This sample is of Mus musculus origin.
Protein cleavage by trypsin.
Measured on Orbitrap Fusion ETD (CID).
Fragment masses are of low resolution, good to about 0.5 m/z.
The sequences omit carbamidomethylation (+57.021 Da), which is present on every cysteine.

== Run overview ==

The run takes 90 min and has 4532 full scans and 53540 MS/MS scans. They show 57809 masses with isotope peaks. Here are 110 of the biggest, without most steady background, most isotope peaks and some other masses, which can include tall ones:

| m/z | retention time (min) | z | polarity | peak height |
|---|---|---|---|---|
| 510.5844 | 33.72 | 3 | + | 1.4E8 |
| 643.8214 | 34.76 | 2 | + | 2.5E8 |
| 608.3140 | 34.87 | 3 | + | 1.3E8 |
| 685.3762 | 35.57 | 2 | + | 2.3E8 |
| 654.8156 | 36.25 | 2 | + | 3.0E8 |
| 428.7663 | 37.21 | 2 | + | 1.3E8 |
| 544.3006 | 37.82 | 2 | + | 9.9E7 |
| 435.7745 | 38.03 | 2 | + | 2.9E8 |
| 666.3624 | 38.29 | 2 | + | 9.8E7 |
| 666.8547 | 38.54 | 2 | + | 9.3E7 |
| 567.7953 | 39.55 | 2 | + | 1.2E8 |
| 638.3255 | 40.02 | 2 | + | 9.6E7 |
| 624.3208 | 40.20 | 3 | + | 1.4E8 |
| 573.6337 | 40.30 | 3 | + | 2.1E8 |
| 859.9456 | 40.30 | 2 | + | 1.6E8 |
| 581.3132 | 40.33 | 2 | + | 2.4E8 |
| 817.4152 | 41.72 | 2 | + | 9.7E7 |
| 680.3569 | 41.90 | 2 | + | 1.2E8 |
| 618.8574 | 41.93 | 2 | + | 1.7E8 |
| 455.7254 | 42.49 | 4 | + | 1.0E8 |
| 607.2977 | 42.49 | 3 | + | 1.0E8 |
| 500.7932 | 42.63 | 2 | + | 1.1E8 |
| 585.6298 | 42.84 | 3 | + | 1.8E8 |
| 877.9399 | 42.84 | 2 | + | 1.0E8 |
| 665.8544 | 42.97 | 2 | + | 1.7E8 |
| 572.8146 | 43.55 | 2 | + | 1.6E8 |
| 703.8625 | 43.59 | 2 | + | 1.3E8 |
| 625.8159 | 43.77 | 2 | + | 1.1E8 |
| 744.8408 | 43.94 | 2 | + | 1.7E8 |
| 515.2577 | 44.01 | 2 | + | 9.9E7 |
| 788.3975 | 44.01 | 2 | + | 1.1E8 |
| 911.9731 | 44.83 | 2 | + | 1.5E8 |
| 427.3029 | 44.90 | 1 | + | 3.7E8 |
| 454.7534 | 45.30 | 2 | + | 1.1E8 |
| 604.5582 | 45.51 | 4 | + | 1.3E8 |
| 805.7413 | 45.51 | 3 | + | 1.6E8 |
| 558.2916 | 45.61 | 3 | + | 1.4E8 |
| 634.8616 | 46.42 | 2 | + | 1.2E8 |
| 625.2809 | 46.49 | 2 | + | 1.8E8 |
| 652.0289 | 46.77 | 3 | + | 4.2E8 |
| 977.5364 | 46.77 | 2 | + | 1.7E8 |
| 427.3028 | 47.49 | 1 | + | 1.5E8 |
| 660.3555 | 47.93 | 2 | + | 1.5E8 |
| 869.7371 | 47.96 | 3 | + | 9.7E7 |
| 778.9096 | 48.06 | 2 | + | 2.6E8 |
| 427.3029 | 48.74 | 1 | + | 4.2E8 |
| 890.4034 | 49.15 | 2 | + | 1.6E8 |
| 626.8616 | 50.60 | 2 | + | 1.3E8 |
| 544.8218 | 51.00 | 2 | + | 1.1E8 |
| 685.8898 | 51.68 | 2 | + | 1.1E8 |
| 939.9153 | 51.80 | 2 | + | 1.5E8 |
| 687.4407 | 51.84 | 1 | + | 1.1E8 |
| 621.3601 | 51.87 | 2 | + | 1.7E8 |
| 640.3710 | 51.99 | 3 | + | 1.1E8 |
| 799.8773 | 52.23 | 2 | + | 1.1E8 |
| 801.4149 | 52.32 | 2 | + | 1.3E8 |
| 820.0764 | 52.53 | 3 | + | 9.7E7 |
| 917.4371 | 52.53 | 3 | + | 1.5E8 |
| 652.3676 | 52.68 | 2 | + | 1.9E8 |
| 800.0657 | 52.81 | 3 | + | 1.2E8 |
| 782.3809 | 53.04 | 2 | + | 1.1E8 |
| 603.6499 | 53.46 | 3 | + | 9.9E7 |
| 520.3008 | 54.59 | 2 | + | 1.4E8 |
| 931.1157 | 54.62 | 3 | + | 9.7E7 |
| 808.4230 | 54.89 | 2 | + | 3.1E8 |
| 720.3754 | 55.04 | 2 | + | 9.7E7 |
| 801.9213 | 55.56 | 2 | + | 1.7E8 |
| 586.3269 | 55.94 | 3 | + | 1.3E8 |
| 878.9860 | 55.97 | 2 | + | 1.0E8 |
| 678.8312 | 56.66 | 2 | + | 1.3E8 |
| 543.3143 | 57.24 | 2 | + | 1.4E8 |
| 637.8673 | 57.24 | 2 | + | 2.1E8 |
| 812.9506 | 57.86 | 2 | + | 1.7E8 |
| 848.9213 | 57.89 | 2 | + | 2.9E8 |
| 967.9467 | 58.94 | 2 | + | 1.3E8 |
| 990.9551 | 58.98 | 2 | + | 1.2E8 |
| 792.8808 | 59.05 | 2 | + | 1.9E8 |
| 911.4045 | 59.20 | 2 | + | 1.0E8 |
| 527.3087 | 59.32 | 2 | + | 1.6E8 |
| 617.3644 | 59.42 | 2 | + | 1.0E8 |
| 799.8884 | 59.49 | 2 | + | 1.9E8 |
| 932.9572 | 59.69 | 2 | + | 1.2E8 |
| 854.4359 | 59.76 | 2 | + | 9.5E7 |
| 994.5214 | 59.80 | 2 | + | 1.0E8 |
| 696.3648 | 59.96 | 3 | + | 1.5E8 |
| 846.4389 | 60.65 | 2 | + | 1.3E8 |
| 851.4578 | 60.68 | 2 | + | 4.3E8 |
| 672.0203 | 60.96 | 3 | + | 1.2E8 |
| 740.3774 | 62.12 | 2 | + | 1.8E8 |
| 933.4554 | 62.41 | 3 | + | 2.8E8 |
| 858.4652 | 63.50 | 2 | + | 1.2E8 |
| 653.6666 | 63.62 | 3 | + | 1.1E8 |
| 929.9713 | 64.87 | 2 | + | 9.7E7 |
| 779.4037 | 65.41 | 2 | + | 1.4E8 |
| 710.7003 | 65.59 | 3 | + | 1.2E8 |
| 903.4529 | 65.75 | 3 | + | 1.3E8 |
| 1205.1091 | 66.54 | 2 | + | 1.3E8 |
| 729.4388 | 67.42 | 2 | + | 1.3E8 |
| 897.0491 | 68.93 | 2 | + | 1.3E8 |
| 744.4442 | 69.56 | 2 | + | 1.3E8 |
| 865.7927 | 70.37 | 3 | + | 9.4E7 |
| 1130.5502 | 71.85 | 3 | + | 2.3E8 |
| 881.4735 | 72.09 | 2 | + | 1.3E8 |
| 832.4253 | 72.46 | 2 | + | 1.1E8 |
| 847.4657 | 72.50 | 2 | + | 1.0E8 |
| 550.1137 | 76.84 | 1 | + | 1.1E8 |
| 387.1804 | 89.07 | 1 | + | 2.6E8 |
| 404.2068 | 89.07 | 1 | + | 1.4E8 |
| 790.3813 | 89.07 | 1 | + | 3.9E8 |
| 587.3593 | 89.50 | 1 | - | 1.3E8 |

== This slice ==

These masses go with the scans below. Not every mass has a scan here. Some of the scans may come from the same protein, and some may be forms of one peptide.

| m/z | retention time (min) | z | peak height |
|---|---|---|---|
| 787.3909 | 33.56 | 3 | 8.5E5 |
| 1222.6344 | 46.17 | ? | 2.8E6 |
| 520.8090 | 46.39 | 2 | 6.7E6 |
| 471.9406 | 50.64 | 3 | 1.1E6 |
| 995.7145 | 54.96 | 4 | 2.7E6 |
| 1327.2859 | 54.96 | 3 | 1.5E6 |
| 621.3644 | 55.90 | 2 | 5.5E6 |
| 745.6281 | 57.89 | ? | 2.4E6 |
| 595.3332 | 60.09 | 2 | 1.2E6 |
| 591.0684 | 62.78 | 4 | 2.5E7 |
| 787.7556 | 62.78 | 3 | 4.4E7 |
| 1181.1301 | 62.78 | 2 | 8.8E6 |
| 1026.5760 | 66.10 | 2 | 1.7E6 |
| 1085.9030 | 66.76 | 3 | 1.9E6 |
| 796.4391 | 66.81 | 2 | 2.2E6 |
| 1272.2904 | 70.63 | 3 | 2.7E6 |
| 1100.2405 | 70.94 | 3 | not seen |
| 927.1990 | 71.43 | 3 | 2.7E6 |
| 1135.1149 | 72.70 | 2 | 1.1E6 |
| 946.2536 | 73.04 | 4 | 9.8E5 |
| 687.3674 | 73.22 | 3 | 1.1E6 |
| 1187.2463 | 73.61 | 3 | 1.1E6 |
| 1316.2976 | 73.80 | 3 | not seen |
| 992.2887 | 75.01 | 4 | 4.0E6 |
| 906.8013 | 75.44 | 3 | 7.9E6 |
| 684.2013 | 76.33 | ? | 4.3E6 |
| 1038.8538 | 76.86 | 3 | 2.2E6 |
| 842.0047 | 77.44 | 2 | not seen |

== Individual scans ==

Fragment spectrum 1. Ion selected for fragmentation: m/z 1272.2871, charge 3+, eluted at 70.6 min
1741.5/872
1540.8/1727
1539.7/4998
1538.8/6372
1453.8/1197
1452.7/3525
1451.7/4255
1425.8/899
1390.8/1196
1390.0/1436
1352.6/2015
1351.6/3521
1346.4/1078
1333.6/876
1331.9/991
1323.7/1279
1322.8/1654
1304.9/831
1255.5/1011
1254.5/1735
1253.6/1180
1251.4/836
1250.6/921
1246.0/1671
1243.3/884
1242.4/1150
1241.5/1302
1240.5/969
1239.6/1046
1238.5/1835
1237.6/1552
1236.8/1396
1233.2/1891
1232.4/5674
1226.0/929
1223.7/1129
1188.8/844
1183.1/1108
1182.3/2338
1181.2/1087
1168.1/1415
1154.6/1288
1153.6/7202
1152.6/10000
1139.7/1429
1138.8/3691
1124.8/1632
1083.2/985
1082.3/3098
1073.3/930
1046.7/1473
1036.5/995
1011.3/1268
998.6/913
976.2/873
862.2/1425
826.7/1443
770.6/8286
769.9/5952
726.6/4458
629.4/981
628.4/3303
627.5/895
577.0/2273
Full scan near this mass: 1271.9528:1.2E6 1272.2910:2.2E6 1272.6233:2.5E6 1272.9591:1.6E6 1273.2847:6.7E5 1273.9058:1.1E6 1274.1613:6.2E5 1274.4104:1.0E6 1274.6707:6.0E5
Interpretation: TLYEEAEEASDISQQVANLAISPTTPGPSWPGDALR as its M+1 isotope
Probability correct: 70%
Could also be: TLYEEAEEASDISQQVAN[Deamidated]LAISPTTPGPSWPGDALR (5%); TLYEEAEEASDISQ[Deamidated]QVANLAISPTTPGPSWPGDALR (5%)
Protein: Neurochondrin (Ncdn, Q9Z0E0), if the peptide is right
Annotated peaks (top candidate):
1152.6,y11
1153.6,y11 iso1
1538.8,y15
769.9,y15^2
1232.4,y24^2
1539.7,y15 iso1
726.6,y14^2
1451.7,y14
1138.8,b21^2
1452.7,y14 iso1
1351.6,b12
628.4,y6
1082.3,b20^2
1182.3,b22^2
577.0,y11^2
1352.6,b12 iso1
1238.5,b11
1322.8,b25-H2O^2
1124.8,y22^2
1046.7,b19^2
1390.0,y27^2
1011.3,y20^2
1253.6,y12
1346.4,y26^2
1239.6,b11 iso1
1036.5,b9
1331.9,b25^2
629.4,y6 iso1
1073.3,b20-H2O^2
998.6,y9
627.5,y12^2
1333.6,b12-H2O
1188.8,y23^2

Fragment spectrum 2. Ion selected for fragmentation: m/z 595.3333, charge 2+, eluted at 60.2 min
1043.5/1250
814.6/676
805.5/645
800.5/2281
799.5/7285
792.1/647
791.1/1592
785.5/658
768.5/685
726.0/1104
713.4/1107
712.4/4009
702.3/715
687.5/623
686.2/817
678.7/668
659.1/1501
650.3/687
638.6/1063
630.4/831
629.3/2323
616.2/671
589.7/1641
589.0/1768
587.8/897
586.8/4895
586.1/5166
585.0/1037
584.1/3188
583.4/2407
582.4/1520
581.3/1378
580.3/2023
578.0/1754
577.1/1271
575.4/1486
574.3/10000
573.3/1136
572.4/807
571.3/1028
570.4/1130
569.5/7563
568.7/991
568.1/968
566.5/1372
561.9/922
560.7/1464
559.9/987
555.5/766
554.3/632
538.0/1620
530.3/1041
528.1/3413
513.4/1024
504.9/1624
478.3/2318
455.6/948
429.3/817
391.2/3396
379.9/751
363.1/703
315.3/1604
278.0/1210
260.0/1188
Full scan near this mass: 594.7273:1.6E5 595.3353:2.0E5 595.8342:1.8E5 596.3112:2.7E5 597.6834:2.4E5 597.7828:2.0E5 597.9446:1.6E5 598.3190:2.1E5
Interpretation: [Carbamyl]-SFLSPNQILK
Probability correct: 85%
Protein: ATP synthase peripheral stalk subunit OSCP, mitochondrial (Atp5po, Q9DB20)
Annotated peaks:
799.5,y7
586.1,prec-H2O^2
712.4,y6
391.2,b3
478.3,b4
800.5,y7 iso1
1043.5,b9
278.0,b2
260.0,b2-H2O or y2
713.4,y6 iso1
530.3,y9^2
363.1,a3

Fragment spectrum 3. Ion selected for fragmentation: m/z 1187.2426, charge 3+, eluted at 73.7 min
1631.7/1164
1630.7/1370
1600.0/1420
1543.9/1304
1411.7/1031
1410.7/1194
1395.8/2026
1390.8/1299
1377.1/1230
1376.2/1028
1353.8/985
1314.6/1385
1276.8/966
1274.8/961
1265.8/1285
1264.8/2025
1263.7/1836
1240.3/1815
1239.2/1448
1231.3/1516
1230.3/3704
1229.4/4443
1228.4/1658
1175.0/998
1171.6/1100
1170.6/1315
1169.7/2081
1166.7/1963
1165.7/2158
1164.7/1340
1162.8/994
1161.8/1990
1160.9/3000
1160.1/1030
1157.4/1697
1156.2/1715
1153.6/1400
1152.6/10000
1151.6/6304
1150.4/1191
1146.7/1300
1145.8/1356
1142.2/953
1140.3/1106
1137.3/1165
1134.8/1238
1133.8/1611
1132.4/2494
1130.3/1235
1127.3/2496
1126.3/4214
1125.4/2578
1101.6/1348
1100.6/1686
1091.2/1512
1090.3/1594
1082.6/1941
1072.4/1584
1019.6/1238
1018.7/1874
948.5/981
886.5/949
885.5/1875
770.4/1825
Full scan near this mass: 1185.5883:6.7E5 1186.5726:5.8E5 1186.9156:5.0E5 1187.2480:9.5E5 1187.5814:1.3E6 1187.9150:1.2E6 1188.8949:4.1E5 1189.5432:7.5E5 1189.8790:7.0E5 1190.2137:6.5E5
Interpretation: FDKEEEAVAIANAAEVGLAGYFYSQDPAQIWR as its M+1 isotope
Probability correct: 40%
Could also be: FDKEEEAVAIAN[Deamidated]AAEVGLAGYFYSQDPAQIWR (30%); FDKEEEAVAIANAAEVGLAGYFYSQ[Deamidated]DPAQIWR (10%)
Protein: Succinate-semialdehyde dehydrogenase, mitochondrial (Aldh5a1, Q8BWF0)
Annotated peaks (top candidate):
1264.8,b24-H2O^2
885.5,y7
1263.7,y10
770.4,y6
1100.6,y9
1600.0,b30^2
1630.7,y13
1101.6,y9 iso1
1410.7,y11
1631.7,y13 iso1
1411.7,y11 iso1
948.5,b8
886.5,y7 iso1

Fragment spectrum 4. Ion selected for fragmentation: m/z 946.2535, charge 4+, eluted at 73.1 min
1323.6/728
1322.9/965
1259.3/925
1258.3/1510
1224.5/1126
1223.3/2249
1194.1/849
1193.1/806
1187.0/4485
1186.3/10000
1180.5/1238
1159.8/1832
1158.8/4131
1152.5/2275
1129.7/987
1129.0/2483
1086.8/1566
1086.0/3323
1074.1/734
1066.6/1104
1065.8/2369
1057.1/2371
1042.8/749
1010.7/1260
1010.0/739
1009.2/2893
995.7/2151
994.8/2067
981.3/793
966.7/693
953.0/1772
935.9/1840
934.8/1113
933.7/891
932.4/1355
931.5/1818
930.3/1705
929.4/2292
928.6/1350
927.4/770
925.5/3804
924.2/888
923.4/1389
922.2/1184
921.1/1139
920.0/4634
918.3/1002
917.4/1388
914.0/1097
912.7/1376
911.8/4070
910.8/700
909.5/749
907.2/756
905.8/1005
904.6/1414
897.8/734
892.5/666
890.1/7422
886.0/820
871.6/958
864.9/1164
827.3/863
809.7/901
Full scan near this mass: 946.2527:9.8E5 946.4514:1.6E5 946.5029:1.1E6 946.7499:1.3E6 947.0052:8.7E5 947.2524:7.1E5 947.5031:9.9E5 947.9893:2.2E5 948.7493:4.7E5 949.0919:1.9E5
Interpretation: IITAESGKPLKEAQGEILYSALFLEWFSEEARR
Probability correct: 90%
Protein: Succinate-semialdehyde dehydrogenase, mitochondrial (Aldh5a1, Q8BWF0)
Annotated peaks:
1186.3,y31^3
1158.8,y19^2
1086.0,y28^3
1009.2,y16^2
1258.3,y21^2
1010.7,b10
1322.9,y22^2 or y10

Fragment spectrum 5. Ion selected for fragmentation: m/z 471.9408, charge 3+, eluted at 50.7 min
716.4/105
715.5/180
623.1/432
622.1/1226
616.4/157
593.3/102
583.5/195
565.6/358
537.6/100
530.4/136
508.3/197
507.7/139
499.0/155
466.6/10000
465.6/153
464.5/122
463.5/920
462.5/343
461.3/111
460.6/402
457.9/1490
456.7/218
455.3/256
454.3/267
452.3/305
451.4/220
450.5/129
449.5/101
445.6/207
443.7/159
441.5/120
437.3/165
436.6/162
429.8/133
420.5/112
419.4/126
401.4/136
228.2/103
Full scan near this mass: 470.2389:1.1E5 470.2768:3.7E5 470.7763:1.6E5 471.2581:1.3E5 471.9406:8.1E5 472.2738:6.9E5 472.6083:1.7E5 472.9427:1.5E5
Interpretation: unidentified

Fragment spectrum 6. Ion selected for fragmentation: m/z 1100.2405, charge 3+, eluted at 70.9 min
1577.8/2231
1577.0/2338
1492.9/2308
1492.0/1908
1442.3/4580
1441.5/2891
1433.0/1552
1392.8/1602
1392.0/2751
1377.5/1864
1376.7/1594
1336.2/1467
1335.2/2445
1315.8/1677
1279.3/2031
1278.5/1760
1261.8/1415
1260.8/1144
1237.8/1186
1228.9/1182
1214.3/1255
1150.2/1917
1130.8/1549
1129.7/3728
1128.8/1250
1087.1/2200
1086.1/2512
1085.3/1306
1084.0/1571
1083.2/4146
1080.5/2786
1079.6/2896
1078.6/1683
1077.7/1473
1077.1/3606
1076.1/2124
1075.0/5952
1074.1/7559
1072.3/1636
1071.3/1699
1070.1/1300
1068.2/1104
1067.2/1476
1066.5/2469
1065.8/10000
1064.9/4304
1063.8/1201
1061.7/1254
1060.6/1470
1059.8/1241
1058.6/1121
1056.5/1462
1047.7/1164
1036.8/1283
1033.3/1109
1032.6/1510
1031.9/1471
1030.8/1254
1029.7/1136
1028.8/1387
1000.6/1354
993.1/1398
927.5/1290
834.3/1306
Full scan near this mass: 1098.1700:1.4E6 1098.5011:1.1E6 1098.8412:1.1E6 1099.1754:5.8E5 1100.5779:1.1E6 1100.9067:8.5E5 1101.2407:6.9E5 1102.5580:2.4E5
Interpretation: [Carbamyl]-TKQFAPIHAEAPEFIEMSVEQEILVTGIK
Probability correct: 65%
Protein: ATP synthase F(1) complex catalytic subunit beta, mitochondrial (Atp5f1b, P56480), if the peptide is right
Annotated peaks:
1129.7,y10
1392.0,b24^2
1335.2,b23^2
1577.0,b28^2
1150.2,b20^2
1492.0,b26^2
1315.8,y12
1130.8,y10 iso1
1067.2,y19^2
1031.9,y18^2
1000.6,y9
1214.3,b21^2

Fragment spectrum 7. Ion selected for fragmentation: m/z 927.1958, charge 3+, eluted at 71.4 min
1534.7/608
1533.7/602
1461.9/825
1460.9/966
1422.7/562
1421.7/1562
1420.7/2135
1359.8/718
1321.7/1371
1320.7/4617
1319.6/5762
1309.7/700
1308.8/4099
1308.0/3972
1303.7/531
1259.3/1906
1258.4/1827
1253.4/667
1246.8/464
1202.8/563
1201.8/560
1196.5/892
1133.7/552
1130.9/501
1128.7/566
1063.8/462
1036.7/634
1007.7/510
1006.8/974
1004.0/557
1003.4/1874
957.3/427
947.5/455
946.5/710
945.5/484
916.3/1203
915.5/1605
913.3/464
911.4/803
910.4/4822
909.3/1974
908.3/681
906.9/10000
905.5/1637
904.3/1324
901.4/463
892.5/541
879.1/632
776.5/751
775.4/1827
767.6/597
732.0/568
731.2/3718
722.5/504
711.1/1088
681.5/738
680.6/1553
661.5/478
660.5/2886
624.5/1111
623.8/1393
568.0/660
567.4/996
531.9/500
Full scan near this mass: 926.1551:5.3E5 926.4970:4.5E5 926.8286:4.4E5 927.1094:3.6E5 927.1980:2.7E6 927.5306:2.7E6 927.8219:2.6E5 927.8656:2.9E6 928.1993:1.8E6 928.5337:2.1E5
Interpretation: GLVLKQPVGVAAIITPWNFPSAMITR
Probability correct: 90%
Protein: Succinate-semialdehyde dehydrogenase, mitochondrial (Aldh5a1, Q8BWF0)
Annotated peaks:
1319.6,y11
1320.7,y11 iso1
731.2,b15^2
660.5,y11^2
1420.7,y12
1003.4,b19^2
775.4,y7
905.5,y8-NH3
1421.7,y12 iso1
680.6,b14^2
623.8,b13^2
904.3,y8-H2O
711.1,y12^2
567.4,b12^2
1460.9,b15
1196.5,b23^2
1461.9,b15 iso1
776.5,y7 iso1
1359.8,b14
1036.7,y9
1534.7,y13 iso1
1533.7,y13
767.6,y13^2
1133.7,b12
892.5,b9
1130.9,b22^2
531.9,b11^2
1246.8,b13

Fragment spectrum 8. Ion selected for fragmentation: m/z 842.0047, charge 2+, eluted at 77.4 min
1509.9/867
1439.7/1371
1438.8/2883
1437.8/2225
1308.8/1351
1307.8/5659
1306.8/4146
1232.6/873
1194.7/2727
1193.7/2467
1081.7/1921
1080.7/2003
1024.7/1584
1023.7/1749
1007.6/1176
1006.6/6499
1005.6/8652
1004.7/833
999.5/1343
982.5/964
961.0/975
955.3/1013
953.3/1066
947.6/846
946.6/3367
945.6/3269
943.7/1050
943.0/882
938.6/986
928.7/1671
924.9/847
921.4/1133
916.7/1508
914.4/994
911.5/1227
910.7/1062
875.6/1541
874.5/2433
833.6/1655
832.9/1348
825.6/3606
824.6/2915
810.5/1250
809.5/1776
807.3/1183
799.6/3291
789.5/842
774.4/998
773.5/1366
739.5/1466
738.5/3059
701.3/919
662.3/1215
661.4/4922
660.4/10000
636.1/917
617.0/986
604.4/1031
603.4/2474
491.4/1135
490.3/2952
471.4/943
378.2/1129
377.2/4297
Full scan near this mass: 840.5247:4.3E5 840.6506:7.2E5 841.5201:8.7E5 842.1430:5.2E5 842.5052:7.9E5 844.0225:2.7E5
Interpretation: [Carbamyl]-LLLAANVATLGLLMAR
Probability correct: 90%
Protein: Neurochondrin (Ncdn, Q9Z0E0)
Annotated peaks:
660.4,y6
1005.6,b10-H2O
1006.6,b10-H2O iso1
661.4,y6 iso1
377.2,y3
1306.8,b13
945.6,y9
738.5,b7
490.3,y4
603.4,y5
1193.7,b12
874.5,y8
1437.8,b14
1080.7,b11
809.5,b8
1023.7,b10
875.6,y8 iso1
739.5,b7 iso1
773.5,y7
832.9,prec-H2O^2
491.4,y4 iso1
378.2,y3 iso1
910.7,b9
604.4,y5 iso1
1509.9,y15-NH3

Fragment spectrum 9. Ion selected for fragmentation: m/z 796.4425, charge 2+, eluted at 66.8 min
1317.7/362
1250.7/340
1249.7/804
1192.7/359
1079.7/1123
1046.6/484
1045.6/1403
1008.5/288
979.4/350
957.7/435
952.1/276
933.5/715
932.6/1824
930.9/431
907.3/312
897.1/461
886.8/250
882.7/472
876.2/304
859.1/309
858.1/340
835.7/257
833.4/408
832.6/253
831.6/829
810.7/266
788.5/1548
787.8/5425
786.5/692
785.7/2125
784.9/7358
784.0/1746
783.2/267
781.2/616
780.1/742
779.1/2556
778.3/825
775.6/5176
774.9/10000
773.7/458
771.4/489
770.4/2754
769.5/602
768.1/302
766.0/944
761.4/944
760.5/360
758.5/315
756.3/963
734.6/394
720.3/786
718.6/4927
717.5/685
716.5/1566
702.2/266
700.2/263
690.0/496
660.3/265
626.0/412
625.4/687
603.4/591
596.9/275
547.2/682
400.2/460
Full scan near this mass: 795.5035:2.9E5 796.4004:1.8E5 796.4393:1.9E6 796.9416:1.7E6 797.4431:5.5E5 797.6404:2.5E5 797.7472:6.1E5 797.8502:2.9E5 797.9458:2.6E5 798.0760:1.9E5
Interpretation: [Carbamyl]-IGEGFLTDLSQLKK
Probability correct: 90%
Protein: Glycogen phosphorylase, brain form (Pygb, Q8CI94)
Annotated peaks:
787.8,prec-H2O^2
718.6,y13^2
932.6,y8
716.5,y6
1045.6,y9
761.4,b7
831.6,y7
1249.7,y11
933.5,y8 iso1
625.4,y11^2
717.5,y6 iso1
547.2,b5
603.4,y5
690.0,y12^2
1046.6,y9 iso1
400.2,b4
1317.7,b12
1192.7,y10
1250.7,y11 iso1
596.9,y10^2
660.3,b6
832.6,y7 iso1

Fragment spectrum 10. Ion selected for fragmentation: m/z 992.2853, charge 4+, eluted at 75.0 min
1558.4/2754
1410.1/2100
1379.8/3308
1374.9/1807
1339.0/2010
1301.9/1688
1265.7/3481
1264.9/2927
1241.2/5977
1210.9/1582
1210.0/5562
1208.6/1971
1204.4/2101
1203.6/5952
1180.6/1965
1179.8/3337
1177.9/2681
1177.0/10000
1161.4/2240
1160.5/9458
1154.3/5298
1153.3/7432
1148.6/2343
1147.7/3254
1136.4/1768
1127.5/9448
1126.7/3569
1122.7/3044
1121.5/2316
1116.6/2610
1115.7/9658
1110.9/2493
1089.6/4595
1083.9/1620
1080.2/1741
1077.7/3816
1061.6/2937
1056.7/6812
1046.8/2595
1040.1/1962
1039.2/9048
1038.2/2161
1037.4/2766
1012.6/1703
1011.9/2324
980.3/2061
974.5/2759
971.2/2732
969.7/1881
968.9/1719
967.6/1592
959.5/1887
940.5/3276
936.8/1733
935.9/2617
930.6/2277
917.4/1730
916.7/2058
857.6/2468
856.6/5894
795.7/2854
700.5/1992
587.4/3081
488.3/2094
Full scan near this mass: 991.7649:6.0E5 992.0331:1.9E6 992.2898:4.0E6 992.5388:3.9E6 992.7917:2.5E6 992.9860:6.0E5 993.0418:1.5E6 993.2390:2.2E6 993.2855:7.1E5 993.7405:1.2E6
Interpretation: SRWPQELLQLLGSVSPN[Deamidated]SVKPEMVAAYQGVLVELAR
Probability correct: 30%
Could also be: SRWPQ[Deamidated]ELLQLLGSVSPNSVKPEMVAAYQGVLVELAR (20%); SRWPQELLQ[Deamidated]LLGSVSPNSVKPEMVAAYQGVLVELAR (15%); SRWPQELLQLLGSVSPNSVKPEMVAAYQ[Deamidated]GVLVELAR (10%)
Same sequence; the site is what is uncertain.
Protein: Neurochondrin (Ncdn, Q9Z0E0), if the peptide is right
Annotated peaks (top candidate):
1160.5,b32^3
1127.5,b31^3
1056.7,b29^3
1241.2,b34^3
1203.6,b33^3
856.6,y8
1089.6,b30^3
1179.8,y33^3 or y22^2
1147.7,y10
587.4,y5
857.6,y8 iso1
1148.6,y10 iso1
488.3,y4
700.5,y6
1374.9,b25^2
1301.9,y25^2
967.6,y9-NH3

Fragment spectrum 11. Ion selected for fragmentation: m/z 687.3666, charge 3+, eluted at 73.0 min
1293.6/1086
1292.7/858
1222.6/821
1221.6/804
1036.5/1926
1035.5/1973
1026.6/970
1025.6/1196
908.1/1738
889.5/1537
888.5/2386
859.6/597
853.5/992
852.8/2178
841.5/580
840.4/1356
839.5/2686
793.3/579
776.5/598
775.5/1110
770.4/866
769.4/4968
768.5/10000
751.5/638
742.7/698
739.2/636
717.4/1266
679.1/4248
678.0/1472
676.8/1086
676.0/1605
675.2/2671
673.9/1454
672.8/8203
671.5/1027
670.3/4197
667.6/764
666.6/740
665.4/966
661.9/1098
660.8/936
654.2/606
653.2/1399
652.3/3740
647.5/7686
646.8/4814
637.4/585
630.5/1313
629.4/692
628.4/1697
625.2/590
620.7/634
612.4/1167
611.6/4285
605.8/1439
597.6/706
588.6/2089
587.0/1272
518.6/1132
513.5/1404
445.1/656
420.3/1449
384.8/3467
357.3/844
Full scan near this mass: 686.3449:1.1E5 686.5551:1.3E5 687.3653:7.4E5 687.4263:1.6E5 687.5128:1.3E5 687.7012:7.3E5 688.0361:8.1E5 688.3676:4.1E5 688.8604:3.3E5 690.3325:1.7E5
Interpretation: [Carbamyl]-KEDLVFIFWAPENAPLK
Probability correct: 60%
Could also be: K[Carbamyl]EDLVFIFWAPENAPLK (5%)
Same sequence; the site is what is uncertain.
Protein: Cofilin-1 (Cfl1, P18760), if the peptide is right
Annotated peaks (top candidate):
768.5,y7
769.4,y7 iso1
646.8,b10^2
611.6,b9^2
384.8,y7^2
839.5,y8
888.5,b7
852.8,b14^2
1035.5,b8
628.4,b5
889.5,b7 iso1
420.3,y8^2
513.5,y9^2
840.4,y8 iso1
587.0,y10^2
1025.6,y9
518.6,b8^2
775.5,b6
1026.6,y9 iso1
1292.7,b10
357.3,y3
1221.6,b9
629.4,b5 iso1
776.5,b6 iso1

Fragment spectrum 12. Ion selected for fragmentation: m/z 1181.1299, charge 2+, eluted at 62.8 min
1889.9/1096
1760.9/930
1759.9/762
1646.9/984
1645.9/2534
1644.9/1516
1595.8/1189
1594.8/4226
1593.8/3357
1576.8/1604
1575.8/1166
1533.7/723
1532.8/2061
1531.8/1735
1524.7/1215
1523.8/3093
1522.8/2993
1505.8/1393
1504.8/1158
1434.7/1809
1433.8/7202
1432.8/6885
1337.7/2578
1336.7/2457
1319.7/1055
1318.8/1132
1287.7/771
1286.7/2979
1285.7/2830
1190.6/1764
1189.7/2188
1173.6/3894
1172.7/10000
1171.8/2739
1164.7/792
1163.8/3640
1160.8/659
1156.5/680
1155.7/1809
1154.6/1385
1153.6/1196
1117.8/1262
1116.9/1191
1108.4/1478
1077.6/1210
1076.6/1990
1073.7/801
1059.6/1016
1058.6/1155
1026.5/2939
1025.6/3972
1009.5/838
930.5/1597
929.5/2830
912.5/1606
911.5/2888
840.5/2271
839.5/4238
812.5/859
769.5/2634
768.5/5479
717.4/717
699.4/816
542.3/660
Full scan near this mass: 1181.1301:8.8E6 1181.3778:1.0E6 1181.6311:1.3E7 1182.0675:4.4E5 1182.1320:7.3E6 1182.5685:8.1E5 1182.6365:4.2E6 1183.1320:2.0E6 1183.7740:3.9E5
Interpretation: ESKKEDLVFIFWAPENAPLK
Probability correct: 99%
Protein: Cofilin-1 (Cfl1, P18760)
Annotated peaks:
1172.7,y10
1433.8,y12 iso1
1432.8,y12
768.5,y7
839.5,y8
1025.6,y9
1173.6,y10 iso1
1593.8,b13
1523.8,b12 iso1
1522.8,b12
1026.5,y9 iso1
911.5,b8-H2O
929.5,b8
1285.7,y11
769.5,y7 iso1
1337.7,b11 iso1
1336.7,b11
840.5,y8 iso1
1189.7,b10
1532.8,y13 iso1
1076.6,b9
1155.7,y10-NH3
1190.6,b10 iso1
1531.8,y13
1576.8,b13-NH3
930.5,b8 iso1
1644.9,y14
1505.8,b12-NH3
1154.6,y10-H2O
1077.6,b9 iso1
1116.9,y19^2
1575.8,b13-H2O
1504.8,b12-H2O
1058.6,b9-H2O
1318.8,b11-H2O
1760.9,y15 iso1
812.5,b7-H2O
699.4,b6-H2O
1759.9,y15
717.4,b6
1156.5,y10-NH3 iso1
542.3,y5

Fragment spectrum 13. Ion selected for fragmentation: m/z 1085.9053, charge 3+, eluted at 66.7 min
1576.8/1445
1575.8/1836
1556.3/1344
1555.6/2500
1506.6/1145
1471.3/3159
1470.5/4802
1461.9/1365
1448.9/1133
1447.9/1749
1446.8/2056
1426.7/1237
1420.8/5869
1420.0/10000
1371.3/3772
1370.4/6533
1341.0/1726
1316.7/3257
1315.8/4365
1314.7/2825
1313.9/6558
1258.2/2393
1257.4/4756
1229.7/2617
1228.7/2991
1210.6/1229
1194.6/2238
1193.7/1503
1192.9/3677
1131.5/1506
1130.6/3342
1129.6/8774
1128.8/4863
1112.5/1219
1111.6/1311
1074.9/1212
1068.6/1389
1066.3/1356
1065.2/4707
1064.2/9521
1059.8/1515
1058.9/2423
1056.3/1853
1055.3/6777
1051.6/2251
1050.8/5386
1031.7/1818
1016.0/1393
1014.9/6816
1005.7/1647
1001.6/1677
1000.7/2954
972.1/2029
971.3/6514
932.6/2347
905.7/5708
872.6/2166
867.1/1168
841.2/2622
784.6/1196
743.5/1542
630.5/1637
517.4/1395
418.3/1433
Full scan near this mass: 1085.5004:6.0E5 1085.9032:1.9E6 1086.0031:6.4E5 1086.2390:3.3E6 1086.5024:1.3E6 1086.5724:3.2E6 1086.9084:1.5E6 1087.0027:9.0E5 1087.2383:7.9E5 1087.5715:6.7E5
Interpretation: TKQFAPIHAEAPEFIEMSVEQEILVTGIK
Probability correct: 99%
Protein: ATP synthase F(1) complex catalytic subunit beta, mitochondrial (Atp5f1b, P56480)
Annotated peaks:
1420.0,b25^2
1064.2,b19^2
1129.6,y10
1014.9,b18^2
1055.3,b19-H2O^2
1313.9,b23^2
1370.4,b24^2
971.3,b17^2
905.7,b16^2
1128.8,b20^2
1470.5,b26^2
1257.4,b22^2
1315.8,y12
1192.9,b21^2
1130.6,y10 iso1
1316.7,y12 iso1
1228.7,y11
1000.7,y9
841.2,b15^2
1229.7,y11 iso1
1555.6,b28^2
1194.6,b11
872.6,y8
1446.8,y13
1575.8,y14
1031.7,y18^2
1447.9,y13 iso1
1341.0,y24^2
1001.6,y9 iso1
1005.7,b18-H2O^2
630.5,y6
743.5,y7
1576.8,y14 iso1
418.3,y4
517.4,y5
1111.6,y10-H2O
784.6,b14^2

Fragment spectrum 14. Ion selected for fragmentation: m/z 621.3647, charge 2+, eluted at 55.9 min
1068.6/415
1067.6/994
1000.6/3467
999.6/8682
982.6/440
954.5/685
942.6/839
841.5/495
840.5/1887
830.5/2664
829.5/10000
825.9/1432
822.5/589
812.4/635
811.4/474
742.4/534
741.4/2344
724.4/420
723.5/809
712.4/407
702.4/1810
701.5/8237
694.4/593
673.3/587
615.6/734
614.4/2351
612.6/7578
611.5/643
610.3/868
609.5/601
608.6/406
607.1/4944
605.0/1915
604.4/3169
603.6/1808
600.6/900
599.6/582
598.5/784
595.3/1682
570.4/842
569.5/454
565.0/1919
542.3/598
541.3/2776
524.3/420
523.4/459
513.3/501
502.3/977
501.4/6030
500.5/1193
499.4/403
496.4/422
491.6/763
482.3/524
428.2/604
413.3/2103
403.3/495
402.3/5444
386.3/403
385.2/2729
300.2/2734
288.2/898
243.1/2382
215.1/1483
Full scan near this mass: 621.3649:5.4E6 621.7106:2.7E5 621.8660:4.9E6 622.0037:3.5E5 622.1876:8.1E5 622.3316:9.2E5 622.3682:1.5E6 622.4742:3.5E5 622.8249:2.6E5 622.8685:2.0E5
Interpretation: IEGLQSLVNLR
Probability correct: 99%
Protein: Protein phosphatase 1 regulatory subunit 7 (Ppp1r7, Q3UM45)
Annotated peaks:
829.5,y7
999.6,y9
701.5,y6
612.6,prec-H2O^2
501.4,y4
402.3,y3
1000.6,y9 iso1
541.3,b5
300.2,b3
385.2,a4 or y3-NH3
830.5,y7 iso1
243.1,b2
614.4,y5
741.4,b7
413.3,b4
565.0,y10^2
840.5,b8
702.4,y6 iso1
215.1,a2
500.5,y9^2
1067.6,b10
502.3,y4 iso1
288.2,y2
610.3,b6-H2O
942.6,y8
723.5,b7-H2O
615.6,y5 iso1
954.5,b9
542.3,b5 iso1
822.5,b8-H2O
742.4,b7 iso1
513.3,a5
403.3,y3 iso1
841.5,b8 iso1
811.4,y7-H2O
523.4,b5-H2O
982.6,y9-NH3
1068.6,b10 iso1

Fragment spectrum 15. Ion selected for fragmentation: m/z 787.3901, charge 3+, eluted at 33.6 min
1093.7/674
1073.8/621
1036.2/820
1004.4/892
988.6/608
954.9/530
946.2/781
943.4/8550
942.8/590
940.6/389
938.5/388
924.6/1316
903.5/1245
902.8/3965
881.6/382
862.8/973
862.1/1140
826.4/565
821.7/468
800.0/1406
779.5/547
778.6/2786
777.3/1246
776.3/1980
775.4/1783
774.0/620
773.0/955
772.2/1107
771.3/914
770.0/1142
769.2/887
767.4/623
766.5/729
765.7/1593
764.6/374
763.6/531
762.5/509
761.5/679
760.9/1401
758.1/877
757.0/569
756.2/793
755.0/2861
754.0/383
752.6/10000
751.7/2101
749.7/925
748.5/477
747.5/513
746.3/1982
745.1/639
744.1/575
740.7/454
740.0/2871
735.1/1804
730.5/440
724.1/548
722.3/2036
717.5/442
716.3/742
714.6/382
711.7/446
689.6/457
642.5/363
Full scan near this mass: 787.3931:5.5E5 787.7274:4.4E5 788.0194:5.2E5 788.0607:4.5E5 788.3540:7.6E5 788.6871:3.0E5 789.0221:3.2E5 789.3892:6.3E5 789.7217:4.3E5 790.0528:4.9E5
Interpretation: none found

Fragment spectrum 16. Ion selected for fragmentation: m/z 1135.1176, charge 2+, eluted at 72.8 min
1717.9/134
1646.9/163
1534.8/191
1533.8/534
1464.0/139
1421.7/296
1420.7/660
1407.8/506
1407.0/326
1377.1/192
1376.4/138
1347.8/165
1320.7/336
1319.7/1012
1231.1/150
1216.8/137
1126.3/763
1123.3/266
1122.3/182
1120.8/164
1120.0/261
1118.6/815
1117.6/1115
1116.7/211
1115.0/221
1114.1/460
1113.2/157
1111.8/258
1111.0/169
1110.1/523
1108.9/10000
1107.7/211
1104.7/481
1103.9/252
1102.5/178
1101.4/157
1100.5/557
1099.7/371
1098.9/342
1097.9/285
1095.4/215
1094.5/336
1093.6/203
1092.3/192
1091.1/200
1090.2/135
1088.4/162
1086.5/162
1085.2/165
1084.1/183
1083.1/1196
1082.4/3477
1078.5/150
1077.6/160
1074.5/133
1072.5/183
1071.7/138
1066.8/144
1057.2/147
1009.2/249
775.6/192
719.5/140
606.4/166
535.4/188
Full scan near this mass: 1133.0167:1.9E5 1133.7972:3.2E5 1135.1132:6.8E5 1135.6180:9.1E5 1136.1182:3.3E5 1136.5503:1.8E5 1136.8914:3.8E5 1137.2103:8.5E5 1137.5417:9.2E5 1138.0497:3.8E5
Relative to scan 7, this peptide measures about 510.34 Da lighter. The peaks in common include scan 7's y11, y12 and y13.
Interpretation: QPVGVAAIITPWNFPSAMITR
Probability correct: 90%
Protein: Succinate-semialdehyde dehydrogenase, mitochondrial (Aldh5a1, Q8BWF0)
Annotated peaks:
1319.7,y11
1126.3,prec-H2O^2
1420.7,y12
1533.8,y13
1320.7,y11 iso1
1421.7,y12 iso1
1534.8,y13 iso1

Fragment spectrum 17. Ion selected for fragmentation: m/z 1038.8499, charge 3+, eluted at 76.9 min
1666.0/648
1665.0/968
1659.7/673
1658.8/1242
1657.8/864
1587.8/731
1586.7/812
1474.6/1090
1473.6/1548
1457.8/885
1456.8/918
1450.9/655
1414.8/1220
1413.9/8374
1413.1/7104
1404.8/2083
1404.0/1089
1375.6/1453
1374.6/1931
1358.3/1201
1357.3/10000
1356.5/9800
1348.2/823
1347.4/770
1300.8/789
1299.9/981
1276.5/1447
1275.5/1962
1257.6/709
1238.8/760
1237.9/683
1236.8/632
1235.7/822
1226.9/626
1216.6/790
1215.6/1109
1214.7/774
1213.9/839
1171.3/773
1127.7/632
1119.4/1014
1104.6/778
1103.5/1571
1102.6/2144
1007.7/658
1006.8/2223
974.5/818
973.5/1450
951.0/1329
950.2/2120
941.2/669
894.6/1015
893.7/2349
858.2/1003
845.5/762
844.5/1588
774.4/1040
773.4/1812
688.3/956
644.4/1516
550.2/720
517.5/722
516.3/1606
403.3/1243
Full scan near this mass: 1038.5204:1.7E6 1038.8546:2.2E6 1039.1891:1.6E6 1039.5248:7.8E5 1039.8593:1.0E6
Interpretation: SQ[Deamidated]DDEIGDGTTGVVVLAGALLEEAEQLLDR
Probability correct: 45%
Could also be: SQDDEIGDGTTGVVVLAGALLEEAEQLLDR as its M+1 isotope (10%)
Protein: T-complex protein 1 subunit epsilon (Cct5, P80316), if the peptide is right
Annotated peaks (top candidate):
1356.5,b27^2
1413.1,b28^2
1102.6,y9
773.4,y6
516.3,y4
844.5,y7
1103.5,y9 iso1
644.4,y5
973.5,y8
403.3,y3
1658.8,b17
1215.6,y10
774.4,y6 iso1
688.3,b14^2
1456.8,y13
1457.8,y13 iso1
1213.9,y24^2
974.5,y8 iso1
1216.6,y10 iso1
845.5,y7 iso1
1587.8,b16
517.5,y4 iso1
1659.7,b17 iso1

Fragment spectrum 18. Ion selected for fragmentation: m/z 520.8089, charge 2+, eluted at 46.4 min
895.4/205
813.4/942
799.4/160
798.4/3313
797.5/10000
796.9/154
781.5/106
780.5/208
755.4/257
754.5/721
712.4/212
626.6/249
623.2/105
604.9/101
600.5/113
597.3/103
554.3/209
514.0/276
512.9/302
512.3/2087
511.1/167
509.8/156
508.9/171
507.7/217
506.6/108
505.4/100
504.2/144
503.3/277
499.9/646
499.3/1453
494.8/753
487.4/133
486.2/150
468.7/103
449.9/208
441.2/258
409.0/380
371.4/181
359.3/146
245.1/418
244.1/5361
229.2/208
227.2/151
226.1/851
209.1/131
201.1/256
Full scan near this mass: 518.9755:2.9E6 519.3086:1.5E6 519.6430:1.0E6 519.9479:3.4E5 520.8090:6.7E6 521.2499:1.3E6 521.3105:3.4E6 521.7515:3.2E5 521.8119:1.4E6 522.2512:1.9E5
Interpretation: [Carbamyl]-VGQLLKDPK
Probability correct: 90%
Protein: ATP synthase peripheral stalk subunit OSCP, mitochondrial (Atp5po, Q9DB20)
Annotated peaks:
797.5,b7
244.1,y2
798.4,b7 iso1
226.1,y2-H2O
441.2,b4
554.3,b5
780.5,b7-NH3
449.9,y8^2
781.5,b7-NH3 iso1

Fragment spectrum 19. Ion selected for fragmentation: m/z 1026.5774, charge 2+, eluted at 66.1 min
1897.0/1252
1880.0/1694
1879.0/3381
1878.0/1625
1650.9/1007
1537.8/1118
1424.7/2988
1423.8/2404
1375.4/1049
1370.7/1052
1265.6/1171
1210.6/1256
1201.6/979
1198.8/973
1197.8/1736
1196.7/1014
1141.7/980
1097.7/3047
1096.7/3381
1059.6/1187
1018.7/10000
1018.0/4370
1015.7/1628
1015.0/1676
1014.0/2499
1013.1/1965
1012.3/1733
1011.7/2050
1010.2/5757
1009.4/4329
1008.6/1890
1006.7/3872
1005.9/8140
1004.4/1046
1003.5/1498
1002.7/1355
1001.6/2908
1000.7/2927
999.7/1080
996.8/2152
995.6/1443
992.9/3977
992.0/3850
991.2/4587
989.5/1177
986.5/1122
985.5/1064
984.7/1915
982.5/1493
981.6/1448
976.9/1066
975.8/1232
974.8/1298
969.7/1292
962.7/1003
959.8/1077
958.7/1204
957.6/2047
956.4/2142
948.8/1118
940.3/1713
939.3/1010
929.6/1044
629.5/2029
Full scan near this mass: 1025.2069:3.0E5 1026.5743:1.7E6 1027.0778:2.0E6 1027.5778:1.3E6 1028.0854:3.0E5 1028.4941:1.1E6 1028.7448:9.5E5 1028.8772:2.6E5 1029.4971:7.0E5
Interpretation: RWLLLCNPGLAEIIVER
Probability correct: 90%
Protein: Glycogen phosphorylase, brain form (Pygb, Q8CI94)
Annotated peaks:
1018.0,prec-H2O^2
1096.7,y10
1423.8,b12
956.4,b7
629.5,y5
1878.0,b16
982.5,y9-NH3
981.6,y9-H2O
1210.6,y11
948.8,y16^2
999.7,y9
1370.7,y12

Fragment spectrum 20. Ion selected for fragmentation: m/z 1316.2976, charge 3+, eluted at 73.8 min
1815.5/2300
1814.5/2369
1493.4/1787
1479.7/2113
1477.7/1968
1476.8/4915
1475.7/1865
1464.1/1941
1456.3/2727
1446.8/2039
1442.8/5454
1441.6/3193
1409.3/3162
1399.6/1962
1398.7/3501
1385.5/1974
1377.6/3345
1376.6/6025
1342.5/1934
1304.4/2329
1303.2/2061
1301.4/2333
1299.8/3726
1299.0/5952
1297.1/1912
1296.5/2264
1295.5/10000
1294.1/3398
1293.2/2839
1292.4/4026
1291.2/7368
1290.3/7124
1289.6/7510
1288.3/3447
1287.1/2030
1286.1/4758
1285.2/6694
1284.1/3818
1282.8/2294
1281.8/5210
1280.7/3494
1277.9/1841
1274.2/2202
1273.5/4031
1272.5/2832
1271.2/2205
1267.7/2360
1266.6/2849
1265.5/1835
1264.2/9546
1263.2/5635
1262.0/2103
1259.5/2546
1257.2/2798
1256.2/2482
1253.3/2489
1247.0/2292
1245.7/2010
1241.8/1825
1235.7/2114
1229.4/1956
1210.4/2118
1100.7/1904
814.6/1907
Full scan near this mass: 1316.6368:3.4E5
Interpretation: IEN[Deamidated]ISHLTELQEFWMNDNLLESWSDLDELKGAR
Probability correct: 35%
Could also be: IENISHLTELQEFWMNDN[Deamidated]LLESWSDLDELKGAR (10%); IENISHLTELQEFWMN[Deamidated]DNLLESWSDLDELKGAR (10%)
Protein: Protein phosphatase 1 regulatory subunit 7 (Ppp1r7, Q3UM45), if the peptide is right
Annotated peaks (top candidate):
1289.6,y11
1376.6,y12
1398.7,y23^2
1377.6,y12 iso1
1235.7,y31^3

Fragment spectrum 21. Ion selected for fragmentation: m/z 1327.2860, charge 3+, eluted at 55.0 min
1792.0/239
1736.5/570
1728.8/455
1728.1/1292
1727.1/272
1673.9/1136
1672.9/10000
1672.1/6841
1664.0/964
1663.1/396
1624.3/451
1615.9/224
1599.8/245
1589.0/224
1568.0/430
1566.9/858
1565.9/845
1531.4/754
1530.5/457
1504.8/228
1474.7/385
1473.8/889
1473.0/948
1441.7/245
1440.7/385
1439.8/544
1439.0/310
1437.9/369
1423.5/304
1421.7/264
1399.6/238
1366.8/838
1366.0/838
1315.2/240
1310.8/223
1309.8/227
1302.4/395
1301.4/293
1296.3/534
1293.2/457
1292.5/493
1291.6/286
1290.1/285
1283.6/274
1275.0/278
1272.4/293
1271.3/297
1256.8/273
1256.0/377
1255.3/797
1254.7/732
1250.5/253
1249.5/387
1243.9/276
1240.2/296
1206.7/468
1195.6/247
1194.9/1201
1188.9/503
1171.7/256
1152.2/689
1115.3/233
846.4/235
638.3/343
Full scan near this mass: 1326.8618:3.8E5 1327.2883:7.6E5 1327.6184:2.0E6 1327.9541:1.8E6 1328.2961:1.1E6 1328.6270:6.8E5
Interpretation: AFYQQPDADTIGYVASEEAFVKESKEETPGTEWEK
Probability correct: 90%
Protein: Clathrin light chain B (Cltb, Q6IRU5)
Annotated peaks:
1672.1,y30^2
1473.0,y26^2
1565.9,y28^2
1366.0,y24^2
1530.5,y27^2
638.3,b5
846.4,y7

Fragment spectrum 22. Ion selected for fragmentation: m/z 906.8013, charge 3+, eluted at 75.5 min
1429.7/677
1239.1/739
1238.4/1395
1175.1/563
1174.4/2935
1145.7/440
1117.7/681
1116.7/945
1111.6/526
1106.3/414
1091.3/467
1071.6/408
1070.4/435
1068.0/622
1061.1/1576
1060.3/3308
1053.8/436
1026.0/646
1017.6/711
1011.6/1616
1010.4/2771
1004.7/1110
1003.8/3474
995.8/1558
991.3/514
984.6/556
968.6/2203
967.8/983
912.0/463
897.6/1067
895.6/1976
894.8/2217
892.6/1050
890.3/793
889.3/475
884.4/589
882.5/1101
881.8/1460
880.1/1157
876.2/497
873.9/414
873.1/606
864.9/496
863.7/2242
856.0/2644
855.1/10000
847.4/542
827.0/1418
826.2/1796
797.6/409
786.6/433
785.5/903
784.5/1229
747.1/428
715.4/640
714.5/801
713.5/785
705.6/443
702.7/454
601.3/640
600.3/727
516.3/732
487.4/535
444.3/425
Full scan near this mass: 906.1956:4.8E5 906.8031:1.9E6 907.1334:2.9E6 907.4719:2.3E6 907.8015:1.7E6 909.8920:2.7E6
Interpretation: [Carbamyl]-SLQDIIAILGMDELSEEDKLTVSR
Probability correct: 40%
Protein: ATP synthase F(1) complex catalytic subunit beta, mitochondrial (Atp5f1b, P56480), if the peptide is right
Annotated peaks:
855.1,y15^2
1003.8,y18^2
1060.3,y19^2
1174.4,y21^2
1010.4,b9
863.7,y23^3
826.2,y22^3 or y14^2
1011.6,b9 iso1
1238.4,y22^2
784.5,b7
897.6,b8
967.8,y17^2
1116.7,y20^2
713.5,b6
600.3,b5
487.4,b4
1145.7,y10-H2O
444.3,y4-H2O

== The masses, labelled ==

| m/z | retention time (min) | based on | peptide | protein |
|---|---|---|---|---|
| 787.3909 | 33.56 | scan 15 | unlabelled | - |
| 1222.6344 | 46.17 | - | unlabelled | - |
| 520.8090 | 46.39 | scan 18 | [Carbamyl]-VGQLLKDPK | Atp5po |
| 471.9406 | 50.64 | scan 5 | unlabelled | - |
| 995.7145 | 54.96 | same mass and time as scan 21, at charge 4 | AFYQQPDADTIGYVASEEAFVKESKEETPGTEWEK | Cltb |
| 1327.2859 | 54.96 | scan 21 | AFYQQPDADTIGYVASEEAFVKESKEETPGTEWEK | Cltb |
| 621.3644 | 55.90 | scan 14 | IEGLQSLVNLR | Ppp1r7 |
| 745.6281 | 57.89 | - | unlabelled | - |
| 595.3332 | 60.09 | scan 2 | [Carbamyl]-SFLSPNQILK | Atp5po |
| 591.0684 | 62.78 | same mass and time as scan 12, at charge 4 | ESKKEDLVFIFWAPENAPLK | Cfl1 |
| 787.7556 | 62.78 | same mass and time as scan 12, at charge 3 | ESKKEDLVFIFWAPENAPLK | Cfl1 |
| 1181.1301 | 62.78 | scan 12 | ESKKEDLVFIFWAPENAPLK | Cfl1 |
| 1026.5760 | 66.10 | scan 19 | RWLLLCNPGLAEIIVER | Pygb |
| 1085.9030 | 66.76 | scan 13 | TKQFAPIHAEAPEFIEMSVEQEILVTGIK | Atp5f1b |
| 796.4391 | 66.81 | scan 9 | [Carbamyl]-IGEGFLTDLSQLKK | Pygb |
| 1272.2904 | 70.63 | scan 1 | TLYEEAEEASDISQQVANLAISPTTPGPSWPGDALR as its M+1 isotope (uncertain) | Ncdn, if the peptide is right |
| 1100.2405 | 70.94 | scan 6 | [Carbamyl]-TKQFAPIHAEAPEFIEMSVEQEILVTGIK (uncertain) | Atp5f1b, if the peptide is right |
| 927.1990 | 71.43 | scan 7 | GLVLKQPVGVAAIITPWNFPSAMITR | Aldh5a1 |
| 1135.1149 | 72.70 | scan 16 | QPVGVAAIITPWNFPSAMITR | Aldh5a1 |
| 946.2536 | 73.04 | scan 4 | IITAESGKPLKEAQGEILYSALFLEWFSEEARR | Aldh5a1 |
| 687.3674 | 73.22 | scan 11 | [Carbamyl]-KEDLVFIFWAPENAPLK (uncertain) | Cfl1, if the peptide is right |
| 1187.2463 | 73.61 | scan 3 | FDKEEEAVAIANAAEVGLAGYFYSQDPAQIWR as its M+1 isotope (modification uncertain) | Aldh5a1 |
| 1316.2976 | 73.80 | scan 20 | IEN[Deamidated]ISHLTELQEFWMNDNLLESWSDLDELKGAR (only a guess) | Ppp1r7, if the peptide is right |
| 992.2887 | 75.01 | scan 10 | SRWPQELLQLLGSVSPN[Deamidated]SVKPEMVAAYQGVLVELAR (only a guess) | Ncdn, if the peptide is right |
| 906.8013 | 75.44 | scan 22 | [Carbamyl]-SLQDIIAILGMDELSEEDKLTVSR (only a guess) | Atp5f1b, if the peptide is right |
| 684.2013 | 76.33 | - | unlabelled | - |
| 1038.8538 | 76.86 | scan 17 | SQ[Deamidated]DDEIGDGTTGVVVLAGALLEEAEQLLDR (only a guess) | Cct5, if the peptide is right |
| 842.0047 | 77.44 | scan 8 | [Carbamyl]-LLLAANVATLGLLMAR | Ncdn |

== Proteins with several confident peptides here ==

- Scans 2 and 18: 2 peptides of ATP synthase peripheral stalk subunit OSCP, mitochondrial (Atp5po, Q9DB20). These scans cover residues 65-73 and 163-172 of its 213 residues.
- Scans 3, 4, 7 and 16: 4 peptides of Succinate-semialdehyde dehydrogenase, mitochondrial (Aldh5a1, Q8BWF0). These scans cover residues 129-161, 176-201 and 437-468 of its 523 residues.
- Scans 9 and 19: 2 peptides of Glycogen phosphorylase, brain form (Pygb, Q8CI94). These scans cover residues 491-521 of its 843 residues.